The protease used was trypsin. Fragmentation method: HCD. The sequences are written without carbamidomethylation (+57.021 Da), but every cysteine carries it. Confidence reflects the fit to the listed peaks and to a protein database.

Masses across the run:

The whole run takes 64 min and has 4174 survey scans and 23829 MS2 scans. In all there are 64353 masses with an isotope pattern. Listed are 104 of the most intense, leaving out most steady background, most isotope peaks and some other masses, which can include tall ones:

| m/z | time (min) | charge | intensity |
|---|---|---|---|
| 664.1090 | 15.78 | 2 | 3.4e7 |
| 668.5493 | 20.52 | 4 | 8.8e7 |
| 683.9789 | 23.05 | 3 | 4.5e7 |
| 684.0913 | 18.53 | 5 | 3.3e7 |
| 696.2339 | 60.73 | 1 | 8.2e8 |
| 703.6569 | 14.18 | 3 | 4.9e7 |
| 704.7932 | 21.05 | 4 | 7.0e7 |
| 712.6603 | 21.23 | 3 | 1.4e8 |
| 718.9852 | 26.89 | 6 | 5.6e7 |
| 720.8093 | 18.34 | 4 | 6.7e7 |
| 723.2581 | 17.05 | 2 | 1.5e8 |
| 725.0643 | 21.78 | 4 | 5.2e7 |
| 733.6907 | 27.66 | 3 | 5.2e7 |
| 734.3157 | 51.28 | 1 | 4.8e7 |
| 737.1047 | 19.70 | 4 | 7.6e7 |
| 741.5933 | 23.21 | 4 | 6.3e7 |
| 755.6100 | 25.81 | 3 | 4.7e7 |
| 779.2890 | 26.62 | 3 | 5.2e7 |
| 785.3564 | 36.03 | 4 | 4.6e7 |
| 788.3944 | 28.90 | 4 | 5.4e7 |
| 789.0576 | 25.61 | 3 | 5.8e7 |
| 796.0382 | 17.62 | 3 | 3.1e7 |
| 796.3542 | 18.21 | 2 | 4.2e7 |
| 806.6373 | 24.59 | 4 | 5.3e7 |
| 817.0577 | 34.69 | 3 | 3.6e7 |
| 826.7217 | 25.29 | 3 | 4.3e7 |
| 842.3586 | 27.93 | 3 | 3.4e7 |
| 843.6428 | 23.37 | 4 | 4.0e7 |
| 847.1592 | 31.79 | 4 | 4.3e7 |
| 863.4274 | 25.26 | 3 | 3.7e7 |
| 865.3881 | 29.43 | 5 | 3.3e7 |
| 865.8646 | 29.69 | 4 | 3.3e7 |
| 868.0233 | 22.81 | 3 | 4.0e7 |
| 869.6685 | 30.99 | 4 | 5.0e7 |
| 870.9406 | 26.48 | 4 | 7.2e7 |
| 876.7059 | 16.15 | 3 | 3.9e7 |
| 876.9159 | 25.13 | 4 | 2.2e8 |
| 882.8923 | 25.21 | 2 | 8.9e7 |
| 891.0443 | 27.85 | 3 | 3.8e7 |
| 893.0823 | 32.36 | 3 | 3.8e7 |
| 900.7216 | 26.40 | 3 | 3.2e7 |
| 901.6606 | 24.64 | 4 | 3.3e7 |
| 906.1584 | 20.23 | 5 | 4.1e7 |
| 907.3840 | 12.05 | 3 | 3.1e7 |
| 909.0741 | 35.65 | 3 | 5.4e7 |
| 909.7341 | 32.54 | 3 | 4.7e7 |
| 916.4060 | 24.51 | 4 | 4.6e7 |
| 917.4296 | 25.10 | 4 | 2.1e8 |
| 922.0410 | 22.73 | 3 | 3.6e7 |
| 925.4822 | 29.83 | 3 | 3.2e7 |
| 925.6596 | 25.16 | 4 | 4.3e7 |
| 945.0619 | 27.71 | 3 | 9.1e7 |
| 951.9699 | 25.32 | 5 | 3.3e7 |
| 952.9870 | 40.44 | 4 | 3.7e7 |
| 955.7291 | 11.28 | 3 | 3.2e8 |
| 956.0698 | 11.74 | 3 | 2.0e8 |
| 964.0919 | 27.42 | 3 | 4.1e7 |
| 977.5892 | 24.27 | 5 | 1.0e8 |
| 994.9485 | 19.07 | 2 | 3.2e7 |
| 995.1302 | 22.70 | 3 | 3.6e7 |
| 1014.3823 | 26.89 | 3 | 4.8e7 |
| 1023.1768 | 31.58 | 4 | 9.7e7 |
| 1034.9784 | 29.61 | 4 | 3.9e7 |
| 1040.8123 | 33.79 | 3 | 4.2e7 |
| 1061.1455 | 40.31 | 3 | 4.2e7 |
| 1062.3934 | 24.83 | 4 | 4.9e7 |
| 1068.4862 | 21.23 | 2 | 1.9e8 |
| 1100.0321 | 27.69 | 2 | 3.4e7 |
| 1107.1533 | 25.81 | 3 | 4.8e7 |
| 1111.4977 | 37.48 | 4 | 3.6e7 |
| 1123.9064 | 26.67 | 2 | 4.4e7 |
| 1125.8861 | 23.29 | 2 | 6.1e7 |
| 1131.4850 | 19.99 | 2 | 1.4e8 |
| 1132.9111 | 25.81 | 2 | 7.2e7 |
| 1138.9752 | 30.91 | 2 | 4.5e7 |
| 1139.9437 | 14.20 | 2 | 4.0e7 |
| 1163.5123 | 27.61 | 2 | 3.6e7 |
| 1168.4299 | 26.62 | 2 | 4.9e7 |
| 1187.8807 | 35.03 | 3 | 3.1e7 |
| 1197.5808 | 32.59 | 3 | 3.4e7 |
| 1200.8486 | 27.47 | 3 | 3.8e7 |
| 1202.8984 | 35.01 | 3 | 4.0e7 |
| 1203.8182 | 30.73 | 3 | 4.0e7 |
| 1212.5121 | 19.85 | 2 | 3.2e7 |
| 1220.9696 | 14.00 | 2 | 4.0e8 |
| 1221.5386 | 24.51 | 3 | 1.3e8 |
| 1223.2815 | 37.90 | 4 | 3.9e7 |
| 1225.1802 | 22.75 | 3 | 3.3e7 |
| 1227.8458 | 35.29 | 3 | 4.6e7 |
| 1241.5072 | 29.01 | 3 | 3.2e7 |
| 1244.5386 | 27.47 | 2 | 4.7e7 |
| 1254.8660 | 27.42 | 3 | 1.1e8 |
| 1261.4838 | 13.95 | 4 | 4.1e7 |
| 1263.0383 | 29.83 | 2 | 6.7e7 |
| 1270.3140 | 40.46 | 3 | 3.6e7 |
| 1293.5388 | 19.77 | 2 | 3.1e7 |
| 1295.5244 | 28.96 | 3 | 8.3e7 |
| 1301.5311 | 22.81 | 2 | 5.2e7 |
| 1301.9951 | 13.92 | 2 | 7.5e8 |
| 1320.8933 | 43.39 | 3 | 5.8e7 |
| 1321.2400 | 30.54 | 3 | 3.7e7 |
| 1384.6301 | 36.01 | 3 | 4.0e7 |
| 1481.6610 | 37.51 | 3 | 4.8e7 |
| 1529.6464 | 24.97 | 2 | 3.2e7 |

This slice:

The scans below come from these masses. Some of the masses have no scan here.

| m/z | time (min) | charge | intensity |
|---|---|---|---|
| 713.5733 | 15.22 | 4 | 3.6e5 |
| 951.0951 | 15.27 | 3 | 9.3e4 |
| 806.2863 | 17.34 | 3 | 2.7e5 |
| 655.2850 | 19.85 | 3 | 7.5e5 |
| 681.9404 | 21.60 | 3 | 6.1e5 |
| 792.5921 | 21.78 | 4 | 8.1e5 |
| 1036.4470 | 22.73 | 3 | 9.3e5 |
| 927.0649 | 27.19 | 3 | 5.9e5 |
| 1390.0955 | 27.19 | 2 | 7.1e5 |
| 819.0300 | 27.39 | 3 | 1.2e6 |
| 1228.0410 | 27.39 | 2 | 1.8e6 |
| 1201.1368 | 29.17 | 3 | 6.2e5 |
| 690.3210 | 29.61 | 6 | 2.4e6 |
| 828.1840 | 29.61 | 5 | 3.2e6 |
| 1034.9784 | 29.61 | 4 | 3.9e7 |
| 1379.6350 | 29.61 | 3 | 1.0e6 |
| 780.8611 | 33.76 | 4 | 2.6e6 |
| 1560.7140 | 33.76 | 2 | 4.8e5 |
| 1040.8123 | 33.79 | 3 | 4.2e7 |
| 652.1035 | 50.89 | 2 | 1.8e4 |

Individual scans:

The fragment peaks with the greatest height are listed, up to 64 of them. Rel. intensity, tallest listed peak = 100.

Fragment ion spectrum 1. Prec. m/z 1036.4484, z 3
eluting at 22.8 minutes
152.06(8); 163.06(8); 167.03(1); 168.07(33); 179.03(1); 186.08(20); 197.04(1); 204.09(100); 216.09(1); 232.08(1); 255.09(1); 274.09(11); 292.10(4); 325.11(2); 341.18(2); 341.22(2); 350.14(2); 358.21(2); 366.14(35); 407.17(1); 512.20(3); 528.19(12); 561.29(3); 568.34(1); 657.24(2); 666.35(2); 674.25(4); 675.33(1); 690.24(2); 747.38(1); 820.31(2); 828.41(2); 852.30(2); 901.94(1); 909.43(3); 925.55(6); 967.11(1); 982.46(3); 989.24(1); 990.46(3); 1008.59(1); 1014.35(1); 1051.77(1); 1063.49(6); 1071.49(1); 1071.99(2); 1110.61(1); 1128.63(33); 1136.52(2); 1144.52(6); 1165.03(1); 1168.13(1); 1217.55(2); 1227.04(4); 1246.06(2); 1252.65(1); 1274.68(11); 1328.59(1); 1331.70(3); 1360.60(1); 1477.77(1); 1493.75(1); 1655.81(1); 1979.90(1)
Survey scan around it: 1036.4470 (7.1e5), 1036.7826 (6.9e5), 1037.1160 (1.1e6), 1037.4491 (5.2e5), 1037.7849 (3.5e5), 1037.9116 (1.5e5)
Candidates, best first: no peptide assigned

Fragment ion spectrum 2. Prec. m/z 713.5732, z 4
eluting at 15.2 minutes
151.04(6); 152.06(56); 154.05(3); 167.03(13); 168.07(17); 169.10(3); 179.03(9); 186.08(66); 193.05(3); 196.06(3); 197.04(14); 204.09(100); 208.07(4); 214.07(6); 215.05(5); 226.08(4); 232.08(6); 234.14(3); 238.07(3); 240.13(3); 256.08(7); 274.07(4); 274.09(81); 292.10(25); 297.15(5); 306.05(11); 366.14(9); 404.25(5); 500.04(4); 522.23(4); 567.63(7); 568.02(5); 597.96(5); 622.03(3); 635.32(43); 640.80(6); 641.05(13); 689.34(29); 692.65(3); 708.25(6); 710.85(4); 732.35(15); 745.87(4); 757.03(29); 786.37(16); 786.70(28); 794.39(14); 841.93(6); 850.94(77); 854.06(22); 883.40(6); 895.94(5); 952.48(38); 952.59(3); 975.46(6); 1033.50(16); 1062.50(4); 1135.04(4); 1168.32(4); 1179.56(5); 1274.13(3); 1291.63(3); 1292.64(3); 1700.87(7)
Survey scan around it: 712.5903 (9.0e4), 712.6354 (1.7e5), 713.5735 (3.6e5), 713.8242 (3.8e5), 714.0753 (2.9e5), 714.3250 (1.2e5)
Candidates, best first: {"IPAQTKSPEETDKEK and O-linked sugar of composition HexNAc2Hex1NeuAc2 (+1150.402 Da), position not fixed by the fragments": "90%"}
Annotation: HexNAc oxonium 204.09 | NeuAc-H2O oxonium 274.09 | Y0^2 850.94 | HexNAc-H2O oxonium 186.08 | Y1^3 635.32 | Y1^2 952.48 | NeuAc oxonium 292.10 | HexNAc-2H2O oxonium 168.07 | y14^2 794.39 | HexHexNAc oxonium 366.14 | Y0^3 567.63 | Y0 1700.87 | b12-17^2 640.80 | y8 975.46 | y3 404.25 | internal-PAQ 297.15 | y9 1062.50 | y13^2 745.87 | internal-PA 169.10 | y11+i 1292.64 | y11 1291.63

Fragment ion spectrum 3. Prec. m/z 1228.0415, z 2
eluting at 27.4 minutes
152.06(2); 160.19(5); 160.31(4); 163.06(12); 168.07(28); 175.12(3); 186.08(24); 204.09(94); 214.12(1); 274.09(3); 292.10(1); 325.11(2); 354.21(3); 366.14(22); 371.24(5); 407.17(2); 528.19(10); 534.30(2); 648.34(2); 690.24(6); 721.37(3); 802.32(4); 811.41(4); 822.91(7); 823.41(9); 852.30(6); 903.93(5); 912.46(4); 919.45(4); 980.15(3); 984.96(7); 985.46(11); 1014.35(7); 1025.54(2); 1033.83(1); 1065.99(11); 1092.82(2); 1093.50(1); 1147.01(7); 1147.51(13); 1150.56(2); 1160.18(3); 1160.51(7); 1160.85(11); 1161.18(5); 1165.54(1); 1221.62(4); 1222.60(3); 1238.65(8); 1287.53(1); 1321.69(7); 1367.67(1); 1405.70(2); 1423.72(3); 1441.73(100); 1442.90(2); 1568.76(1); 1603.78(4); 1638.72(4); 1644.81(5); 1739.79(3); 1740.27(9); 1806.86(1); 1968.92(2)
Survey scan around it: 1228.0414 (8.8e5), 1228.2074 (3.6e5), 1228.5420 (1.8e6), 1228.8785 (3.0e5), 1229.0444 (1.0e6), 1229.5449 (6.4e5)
Candidates, best first: {"VNITYNYPVR carrying about 1216 Da of N-glycan of unsettled composition": "90%"}
Annotation: Y1 1441.73 | HexNAc oxonium 204.09 | HexNAc-2H2O oxonium 168.07 | HexNAc-H2O oxonium 186.08 | HexHexNAc oxonium 366.14 | Y5^2 1065.99 | Y4^2+i 985.46 | Hex2HexNAc oxonium 528.19 | Y2^2+i 823.41 | Y0 1238.65 | Y2^2 822.91 | Y4^2 984.96 | Y3^2 903.93 | Y2 1644.81 | y3 371.24 | y7 912.46 | y6 811.41 | y1 175.12 | Y1^2 721.37 | y3-17 354.21 | Y4 1968.92 | y5 648.34 | y4 534.30 | y8 1025.54 | b2 214.12 | Y3 1806.86

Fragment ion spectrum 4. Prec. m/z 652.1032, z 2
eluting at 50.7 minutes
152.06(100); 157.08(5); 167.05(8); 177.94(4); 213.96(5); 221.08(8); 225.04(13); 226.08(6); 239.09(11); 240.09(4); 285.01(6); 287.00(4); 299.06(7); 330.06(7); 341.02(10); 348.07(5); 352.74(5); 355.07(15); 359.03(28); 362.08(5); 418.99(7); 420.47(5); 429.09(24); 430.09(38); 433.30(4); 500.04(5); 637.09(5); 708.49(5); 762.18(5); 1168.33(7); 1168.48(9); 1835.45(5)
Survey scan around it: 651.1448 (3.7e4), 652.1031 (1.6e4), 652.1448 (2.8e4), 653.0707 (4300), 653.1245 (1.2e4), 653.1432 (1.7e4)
Candidates, best first: unidentified

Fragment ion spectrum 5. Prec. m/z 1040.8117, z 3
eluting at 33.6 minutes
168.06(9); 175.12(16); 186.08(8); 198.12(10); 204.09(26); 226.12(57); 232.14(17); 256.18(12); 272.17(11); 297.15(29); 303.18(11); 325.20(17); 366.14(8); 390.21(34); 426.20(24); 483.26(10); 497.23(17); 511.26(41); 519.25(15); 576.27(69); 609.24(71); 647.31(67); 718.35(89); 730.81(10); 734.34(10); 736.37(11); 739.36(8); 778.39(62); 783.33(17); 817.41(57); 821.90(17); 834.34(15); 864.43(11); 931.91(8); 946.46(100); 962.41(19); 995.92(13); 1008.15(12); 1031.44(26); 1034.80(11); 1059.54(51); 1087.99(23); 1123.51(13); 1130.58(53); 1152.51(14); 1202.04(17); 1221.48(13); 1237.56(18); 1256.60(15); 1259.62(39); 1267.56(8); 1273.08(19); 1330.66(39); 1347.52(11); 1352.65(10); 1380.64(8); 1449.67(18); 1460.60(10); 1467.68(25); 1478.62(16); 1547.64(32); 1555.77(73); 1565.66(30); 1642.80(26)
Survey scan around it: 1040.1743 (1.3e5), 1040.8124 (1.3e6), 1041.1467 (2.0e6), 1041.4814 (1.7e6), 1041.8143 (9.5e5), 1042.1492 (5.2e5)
Candidates, best first: {"RVS(ph)GEPQQSGDGSLSPQAEAIEVAAGESAGR": "98%"}
Annotation: y10 946.46 | y8 718.35 | y16 1555.77 | b5 609.24 | y6 576.27 | y7 647.31 | y16^2 778.39 | internal-PQ 226.12 | y9 817.41 | y12 1130.58 | y11 1059.54 | b5-98 511.26 | y13 1259.62 | y14 1330.66 | y4 390.21 | b15-18 1547.64 | b15 1565.66 | internal-PQA 297.15 | b20^2 1031.44 | y17 1642.80 | b15-98 1467.68 | internal-PQAE 426.20 | b21^2 1087.99 | b25^2 1273.08 | b8 962.41 | b24^2 1237.56 | y17^2 821.90 | y2 232.14 | b3-98 325.20 | b15^2 783.33 | internal-PQAEA 497.23 | b23^2 1202.04 | b14 1478.62 | y1 175.12 | y26^2 1256.60 | b7 834.34 | y5 519.25 | b22^2 1152.51 | b19^2 995.92 | b11-98 1123.51 | b11 1221.48 | p-98^3 1008.15 | b2 256.18 | b7-98 736.37 | p-18^3 1034.80 | y3 303.18 | b8-98 864.43 | b13-18 1347.52 | b15-98^2 734.34 | internal-PQ-28 198.12 | b14-18^2 730.81 | b14-98 1380.64 | b13-98 1267.56

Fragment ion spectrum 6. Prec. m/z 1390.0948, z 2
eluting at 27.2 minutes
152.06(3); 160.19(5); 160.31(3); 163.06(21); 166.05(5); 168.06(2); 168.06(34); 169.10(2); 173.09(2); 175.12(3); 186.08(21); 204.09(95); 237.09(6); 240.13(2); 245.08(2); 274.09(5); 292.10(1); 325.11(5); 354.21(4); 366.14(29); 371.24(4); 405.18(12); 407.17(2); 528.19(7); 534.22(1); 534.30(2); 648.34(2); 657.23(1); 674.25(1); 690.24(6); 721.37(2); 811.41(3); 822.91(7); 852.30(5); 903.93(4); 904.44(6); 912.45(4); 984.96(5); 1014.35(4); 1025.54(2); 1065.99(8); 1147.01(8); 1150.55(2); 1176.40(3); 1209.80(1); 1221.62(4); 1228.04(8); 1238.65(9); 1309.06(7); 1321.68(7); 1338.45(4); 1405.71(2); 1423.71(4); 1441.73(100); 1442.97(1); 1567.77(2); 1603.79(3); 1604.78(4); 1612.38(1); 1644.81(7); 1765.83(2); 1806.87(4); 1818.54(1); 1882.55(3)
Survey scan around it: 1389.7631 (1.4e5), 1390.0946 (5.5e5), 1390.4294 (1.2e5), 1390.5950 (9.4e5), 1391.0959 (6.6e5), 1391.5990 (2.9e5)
Candidates, best first: {"VNITYNYPVR with an N-glycan of about 1541 Da, composition not settled": "90%"}
Annotation: Y1 1441.73 | HexNAc oxonium 204.09 | HexNAc-2H2O oxonium 168.06 | HexHexNAc oxonium 366.14 | HexNAc-H2O oxonium 186.08 | Y0 1238.65 | Y5^2 1065.99 | Y2 1644.81 | Hex2HexNAc oxonium 528.19 | Y2^2 822.91 | Y3^2+i 904.44 | Y4^2 984.96 | y7 912.45 | Y3^2 903.93 | y3 371.24 | Y3 1806.87 | y3-17 354.21 | y1 175.12 | y6 811.41 | Y1^2 721.37 | y5 648.34 | y8 1025.54 | y4 534.30

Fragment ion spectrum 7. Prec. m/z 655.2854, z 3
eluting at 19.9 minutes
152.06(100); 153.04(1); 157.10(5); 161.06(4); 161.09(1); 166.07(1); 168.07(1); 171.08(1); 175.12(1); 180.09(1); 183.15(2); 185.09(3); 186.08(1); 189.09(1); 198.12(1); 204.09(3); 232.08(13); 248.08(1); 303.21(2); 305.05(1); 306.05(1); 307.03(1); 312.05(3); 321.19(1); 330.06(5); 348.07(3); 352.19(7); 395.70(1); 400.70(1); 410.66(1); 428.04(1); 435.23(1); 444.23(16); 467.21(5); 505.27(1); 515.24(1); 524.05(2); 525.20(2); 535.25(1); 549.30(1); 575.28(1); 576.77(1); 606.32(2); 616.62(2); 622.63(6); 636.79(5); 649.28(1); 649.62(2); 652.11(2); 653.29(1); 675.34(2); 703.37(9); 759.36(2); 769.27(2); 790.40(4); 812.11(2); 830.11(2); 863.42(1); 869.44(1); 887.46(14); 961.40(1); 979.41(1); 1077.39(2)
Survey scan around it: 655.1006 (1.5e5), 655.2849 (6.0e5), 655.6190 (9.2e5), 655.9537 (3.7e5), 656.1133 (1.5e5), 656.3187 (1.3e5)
Candidates, best first: {"TSS(ph)KESS(ph)PIPSPTSDRK": "40%", "TSSKES(ph)S(ph)PIPSPTSDRK": "20%", "TS(ph)SKESS(ph)PIPSPTSDRK": "10%", "TSS(ph)KES(ph)SPIPSPTSDRK": "10%"}
The peaks do not settle the modification site.
Annotation for the leading candidate: y8^2 444.23 | y8 887.46 | y6 703.37 | y6^2 352.19 | p-98^3 622.63 | y7 790.40 | b9 1077.39 | y5 606.32 | y2 303.21 | p-17^3 649.62 | b7-98 769.27 | y7^2 395.70 | b2-18 171.08 | y8-18 869.44 | y8-18^2 435.23 | b9-98 979.41 | b2 189.09 | y4 505.27 | y10^2 549.30 | p-18^3 649.28 | b5-98 515.24 | a2 161.09

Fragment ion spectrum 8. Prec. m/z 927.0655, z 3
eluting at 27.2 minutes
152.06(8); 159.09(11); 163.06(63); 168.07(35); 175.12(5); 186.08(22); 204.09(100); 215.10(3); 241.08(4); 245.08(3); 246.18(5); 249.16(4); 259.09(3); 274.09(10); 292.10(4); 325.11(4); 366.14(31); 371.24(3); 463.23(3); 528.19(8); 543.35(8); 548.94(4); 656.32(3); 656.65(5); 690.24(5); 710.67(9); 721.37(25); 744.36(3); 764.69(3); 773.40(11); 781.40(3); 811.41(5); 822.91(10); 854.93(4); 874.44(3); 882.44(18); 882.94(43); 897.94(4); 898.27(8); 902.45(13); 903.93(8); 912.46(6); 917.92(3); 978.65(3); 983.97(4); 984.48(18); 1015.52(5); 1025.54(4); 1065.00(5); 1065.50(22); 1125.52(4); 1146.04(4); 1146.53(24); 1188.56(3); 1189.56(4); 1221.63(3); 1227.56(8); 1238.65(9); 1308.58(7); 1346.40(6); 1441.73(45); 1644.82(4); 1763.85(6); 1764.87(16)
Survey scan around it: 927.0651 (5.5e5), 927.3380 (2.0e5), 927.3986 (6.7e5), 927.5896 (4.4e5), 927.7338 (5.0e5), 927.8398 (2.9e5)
Candidates, best first: {"VNITYNYPVR, glycosylated (about 1541 Da of glycan, composition uncertain)": "90%"}
Annotation: HexNAc oxonium 204.09 | Y1 1441.73 | HexNAc-2H2O oxonium 168.07 | HexHexNAc oxonium 366.14 | Y1^2 721.37 | HexNAc-H2O oxonium 186.08 | Y2^2 822.91 | Y0 1238.65 | Hex2HexNAc oxonium 528.19 | Y3^2 903.93 | y7 912.46 | y6 811.41 | y1 175.12 | y8 1025.54 | Y2^3 548.94 | Y2 1644.82 | y3 371.24

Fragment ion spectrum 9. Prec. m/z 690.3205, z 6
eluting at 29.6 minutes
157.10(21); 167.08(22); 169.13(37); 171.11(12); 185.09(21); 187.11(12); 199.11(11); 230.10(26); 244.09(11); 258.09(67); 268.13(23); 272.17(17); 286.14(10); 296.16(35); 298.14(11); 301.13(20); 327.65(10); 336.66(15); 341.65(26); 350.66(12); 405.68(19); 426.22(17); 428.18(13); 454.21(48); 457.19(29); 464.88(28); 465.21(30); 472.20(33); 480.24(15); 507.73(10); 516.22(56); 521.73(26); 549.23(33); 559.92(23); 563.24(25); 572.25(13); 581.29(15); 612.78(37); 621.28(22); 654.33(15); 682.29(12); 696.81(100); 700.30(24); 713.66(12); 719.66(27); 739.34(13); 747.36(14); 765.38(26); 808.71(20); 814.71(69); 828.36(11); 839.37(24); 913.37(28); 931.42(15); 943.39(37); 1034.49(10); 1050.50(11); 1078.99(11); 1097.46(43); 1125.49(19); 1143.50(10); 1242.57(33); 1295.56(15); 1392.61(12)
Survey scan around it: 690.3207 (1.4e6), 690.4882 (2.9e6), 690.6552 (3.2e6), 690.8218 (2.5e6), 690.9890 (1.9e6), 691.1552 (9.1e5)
Candidates, best first: {"HYTNPSQDVTVPCPVPSTPPTPSPSTPPTPSPSCCHPR": "90%"}
Annotation: y12^2 696.81 | y23^3 814.71 | internal-PC 258.09 | b4 516.22 | internal-VPCP 454.21 | y9 1097.46 | b8 943.39 | b11-18^2 612.78 | internal-TPP 296.16 | b8^2 472.20 | y9^2 549.23 | b11 1242.57 | y12^3+i 465.21 | y7^2 457.19 | y12^3 464.88 | y7 913.37 | y20^3 719.66 | b9^2 521.73 | b6-18^2 341.65 | internal-PC-28 230.10 | b10-18^2 563.24 | y15^2 839.37 | b6 700.30 | internal-PST-18 268.13 | y15^3 559.92 | y17^3 621.28 | internal-PS-18 167.08 | internal-PS-28 157.10 | internal-PS 185.09 | b2 301.13 | b10-18 1125.49 | b7-18^2 405.68 | y2 272.17 | internal-PSTPP 480.24 | y11 1295.56 | y17^2 931.42 | internal-PSTPPT 581.29 | b10^2 572.25 | internal-PSQD 428.18 | b6-18 682.29 | internal-TP-28 171.11 | b6^2 350.66 | y12 1392.61 | internal-QD 244.09 | internal-TP 199.11 | b7 828.36 | y20^2 1078.99 | internal-PST 286.14 | b10 1143.50

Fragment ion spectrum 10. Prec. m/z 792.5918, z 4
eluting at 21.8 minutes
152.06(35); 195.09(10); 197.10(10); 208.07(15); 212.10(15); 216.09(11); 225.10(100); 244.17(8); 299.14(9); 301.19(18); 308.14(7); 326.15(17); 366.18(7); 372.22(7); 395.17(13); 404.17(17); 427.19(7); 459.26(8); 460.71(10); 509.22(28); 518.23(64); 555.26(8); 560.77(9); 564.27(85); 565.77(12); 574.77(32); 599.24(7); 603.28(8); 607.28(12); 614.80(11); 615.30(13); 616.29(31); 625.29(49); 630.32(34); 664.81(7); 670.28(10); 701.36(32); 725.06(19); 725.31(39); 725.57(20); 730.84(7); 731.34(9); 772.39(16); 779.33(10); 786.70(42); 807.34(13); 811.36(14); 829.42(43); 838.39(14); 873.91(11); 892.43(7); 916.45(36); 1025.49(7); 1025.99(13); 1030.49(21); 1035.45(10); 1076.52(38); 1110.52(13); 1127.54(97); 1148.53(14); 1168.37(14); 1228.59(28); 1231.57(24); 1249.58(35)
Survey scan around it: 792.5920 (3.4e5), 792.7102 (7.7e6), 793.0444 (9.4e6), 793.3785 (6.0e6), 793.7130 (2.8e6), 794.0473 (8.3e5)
Candidates, best first: {"SHTSEGAHLDITPNSGAAGNS(ph)AGPKSM(ox)EVSC isolated at M+2": "40%", "SHTSEGAHLDITPNSGAAGNS(ph)AGP(ox)KSMEVSC isolated at M+2": "25%", "SHTSEGAHLDITPNSGAAGNSAGPKSM(ox)EVS(ph)C isolated at M+2": "15%", "SHTSEGAHLDITPNSGAAGNSAGPKS(ph)M(ox)EVSC isolated at M+2": "10%"}
The peaks do not settle the modification site.
Annotation for the leading candidate: b2 225.10 | b10^2 518.23 | b12^2 625.29 | b12 1249.58 | b11^2 574.77 | b12-18^2 616.29 | b10-18^2 509.22 | b12-18 1231.57 | b8^2 404.17 | b3 326.15 | b17^2 838.39 | b11 1148.53 | b4-18 395.17 | b8 807.34 | b11-18^2 565.77 | b18^2 873.91 | b9^2 460.71 | b10 1035.45 | a2 197.10 | b7 670.28 | b14^2+i 731.34 | internal-PNS 299.14 | internal-HLD 366.18 | b13-18^2 664.81 | b14^2 730.84 | b3-18 308.14 | internal-PNSGA 427.19 | b6 599.24

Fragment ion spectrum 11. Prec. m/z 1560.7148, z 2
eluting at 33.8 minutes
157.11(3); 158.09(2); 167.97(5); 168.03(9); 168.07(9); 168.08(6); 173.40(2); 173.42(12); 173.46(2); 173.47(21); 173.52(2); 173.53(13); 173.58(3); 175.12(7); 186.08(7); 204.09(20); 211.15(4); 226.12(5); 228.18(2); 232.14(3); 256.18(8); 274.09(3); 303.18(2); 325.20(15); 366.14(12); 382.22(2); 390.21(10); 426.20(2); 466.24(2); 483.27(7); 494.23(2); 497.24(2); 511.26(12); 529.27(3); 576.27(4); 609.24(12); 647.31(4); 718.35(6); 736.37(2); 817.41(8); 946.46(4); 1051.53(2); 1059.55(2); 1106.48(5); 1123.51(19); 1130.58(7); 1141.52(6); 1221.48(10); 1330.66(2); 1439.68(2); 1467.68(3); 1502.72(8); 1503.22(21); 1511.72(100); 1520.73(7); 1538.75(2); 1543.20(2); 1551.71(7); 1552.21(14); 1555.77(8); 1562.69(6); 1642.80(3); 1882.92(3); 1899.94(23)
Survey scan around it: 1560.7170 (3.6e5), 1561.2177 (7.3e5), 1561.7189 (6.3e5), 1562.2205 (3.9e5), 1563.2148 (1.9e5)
The same neutral mass as scan 5, in a different charge state and at about the same time. The peaks in common include scan 5's y8, y9, y10, y11, y12, y14, y16 and y17.
Candidates, best first: {"RVS(ph)GEPQQSGDGSLSPQAEAIEVAAGESAGR": "98%"}
Annotation: p-98^2 1511.72 | y20 1899.94 | b11-98 1123.51 | b3-98 325.20 | p-17^2 1552.21 | b5-98 511.26 | b5 609.24 | b11 1221.48 | y4 390.21 | y16 1555.77 | b2 256.18 | y9 817.41 | y12 1130.58 | y1 175.12 | p-18^2 1551.71 | y8 718.35 | internal-PQ 226.12 | y7 647.31 | y10 946.46 | y6 576.27 | y2 232.14 | y1-18 157.11 | y17 1642.80 | b15-98 1467.68 | y20-17 1882.92 | y1-17 158.09 | a2 228.18 | y11 1059.55 | b4-98 382.22 | internal-PQAE 426.20 | y16-17 1538.75 | y14 1330.66 | y3 303.18 | internal-PQAEA 497.24 | b7-98 736.37

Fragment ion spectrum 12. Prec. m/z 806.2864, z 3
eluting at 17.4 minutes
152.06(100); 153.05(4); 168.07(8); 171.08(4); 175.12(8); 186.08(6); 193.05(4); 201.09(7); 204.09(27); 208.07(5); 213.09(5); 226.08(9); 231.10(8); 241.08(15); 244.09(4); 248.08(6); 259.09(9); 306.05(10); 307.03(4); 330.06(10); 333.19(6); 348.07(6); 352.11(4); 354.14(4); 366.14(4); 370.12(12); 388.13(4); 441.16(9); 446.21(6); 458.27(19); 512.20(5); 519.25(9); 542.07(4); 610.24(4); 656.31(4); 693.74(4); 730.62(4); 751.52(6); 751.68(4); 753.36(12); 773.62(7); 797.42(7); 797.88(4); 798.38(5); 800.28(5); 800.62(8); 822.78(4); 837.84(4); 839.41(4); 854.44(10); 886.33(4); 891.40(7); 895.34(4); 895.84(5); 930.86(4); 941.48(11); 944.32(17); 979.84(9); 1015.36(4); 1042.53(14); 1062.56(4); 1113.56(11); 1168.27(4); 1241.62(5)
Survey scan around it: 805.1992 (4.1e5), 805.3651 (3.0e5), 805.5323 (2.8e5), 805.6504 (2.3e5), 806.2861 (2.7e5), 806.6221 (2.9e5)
Candidates, best first: {"EEEAAGGEEES(ph)PDSS(ph)PHGEASR": "75%", "EEEAAGGEEES(ph)PDS(ph)SPHGEASR": "20%"}
The peaks do not settle the modification site.
Annotation for the leading candidate: y17^2 944.32 | b2-18 241.08 | b3-18 370.12 | y7 753.36 | b2 259.09 | y5 519.25 | internal-GGE-18 226.08 | b4-18 441.16 | y18^2 979.84 | p-17^3 800.62 | y1 175.12 | a2 231.10 | p-98^3 773.62 | y3 333.19 | b5-18 512.20 | p-18^3 800.28 | y17-98^2+i 895.84 | y11^2 610.24 | y18-98^2 930.86 | y19^2 1015.36 | internal-GGE 244.09 | b3 388.13 | y12^2 693.74 | y17-98^2 895.34 | y6 656.31 | y14^2 822.78

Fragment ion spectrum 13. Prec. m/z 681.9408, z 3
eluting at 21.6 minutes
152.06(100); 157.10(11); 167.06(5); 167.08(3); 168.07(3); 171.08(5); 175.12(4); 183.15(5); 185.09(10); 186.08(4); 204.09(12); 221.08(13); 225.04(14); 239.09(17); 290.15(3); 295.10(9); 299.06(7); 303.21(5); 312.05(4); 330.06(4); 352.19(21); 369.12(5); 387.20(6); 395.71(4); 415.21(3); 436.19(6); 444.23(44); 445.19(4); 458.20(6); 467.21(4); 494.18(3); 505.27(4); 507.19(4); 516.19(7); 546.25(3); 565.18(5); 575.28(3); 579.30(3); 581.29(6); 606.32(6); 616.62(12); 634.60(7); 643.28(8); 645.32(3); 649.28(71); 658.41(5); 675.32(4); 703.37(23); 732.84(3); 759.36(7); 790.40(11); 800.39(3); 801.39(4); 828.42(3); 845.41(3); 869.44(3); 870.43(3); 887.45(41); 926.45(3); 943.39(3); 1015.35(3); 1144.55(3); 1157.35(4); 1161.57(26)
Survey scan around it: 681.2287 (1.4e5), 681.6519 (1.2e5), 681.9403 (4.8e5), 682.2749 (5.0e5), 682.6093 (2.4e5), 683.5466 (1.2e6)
Candidates, best first: {"TS(ph)SKES(ph)S(ph)PIPSPTSDRK": "35%", "T(ph)SSKES(ph)S(ph)PIPSPTSDRK": "20%", "TS(ph)S(ph)KESS(ph)PIPSPTSDRK": "10%", "T(ph)SS(ph)KESS(ph)PIPSPTSDRK": "10%"}
The peaks do not settle the modification site.
Annotation for the leading candidate: p-98^3 649.28 | y8^2 444.23 | y8 887.45 | y6 703.37 | y6^2 352.19 | y7 790.40 | y5 606.32 | y2 303.21 | b2-98 171.08 | y7^2 395.71 | b9 1157.35 | y4 505.27 | y8-18 869.44 | y8-17 870.43

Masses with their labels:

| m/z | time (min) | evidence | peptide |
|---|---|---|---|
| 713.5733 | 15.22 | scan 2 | IPAQTKSPEETDKEK, carrying O-linked sugar of composition HexNAc2Hex1NeuAc2 (+1150.402 Da) at an undetermined site |
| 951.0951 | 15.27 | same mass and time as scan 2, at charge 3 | IPAQTKSPEETDKEK, carrying O-linked sugar of composition HexNAc2Hex1NeuAc2 (+1150.402 Da) at an undetermined site |
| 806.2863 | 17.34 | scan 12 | EEEAAGGEEES(ph)PDSS(ph)PHGEASR (site uncertain) |
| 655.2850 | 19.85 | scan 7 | TSS(ph)KESS(ph)PIPSPTSDRK (site uncertain) |
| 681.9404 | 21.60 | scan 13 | TS(ph)SKES(ph)S(ph)PIPSPTSDRK (only a guess) |
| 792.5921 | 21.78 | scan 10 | SHTSEGAHLDITPNSGAAGNS(ph)AGPKSM(ox)EVSC isolated at M+2 (site uncertain) |
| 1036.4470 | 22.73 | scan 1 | unassigned |
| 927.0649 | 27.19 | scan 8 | VNITYNYPVR plus an N-glycan near 1541 Da; its composition is open |
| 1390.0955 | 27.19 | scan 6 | VNITYNYPVR plus an N-glycan near 1541 Da; its composition is open |
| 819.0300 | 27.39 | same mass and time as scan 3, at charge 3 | VNITYNYPVR, glycosylated (about 1216 Da of glycan, composition uncertain) |
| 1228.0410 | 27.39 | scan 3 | VNITYNYPVR plus an N-glycan near 1216 Da; its composition is open |
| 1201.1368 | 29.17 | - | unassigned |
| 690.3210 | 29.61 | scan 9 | HYTNPSQDVTVPCPVPSTPPTPSPSTPPTPSPSCCHPR |
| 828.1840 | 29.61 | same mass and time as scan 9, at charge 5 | HYTNPSQDVTVPCPVPSTPPTPSPSTPPTPSPSCCHPR |
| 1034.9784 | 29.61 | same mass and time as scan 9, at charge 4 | HYTNPSQDVTVPCPVPSTPPTPSPSTPPTPSPSCCHPR |
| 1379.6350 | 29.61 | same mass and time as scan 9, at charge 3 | HYTNPSQDVTVPCPVPSTPPTPSPSTPPTPSPSCCHPR |
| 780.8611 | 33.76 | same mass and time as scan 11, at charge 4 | RVS(ph)GEPQQSGDGSLSPQAEAIEVAAGESAGR |
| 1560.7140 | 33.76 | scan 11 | RVS(ph)GEPQQSGDGSLSPQAEAIEVAAGESAGR |
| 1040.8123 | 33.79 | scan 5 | RVS(ph)GEPQQSGDGSLSPQAEAIEVAAGESAGR |
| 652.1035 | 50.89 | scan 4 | unassigned |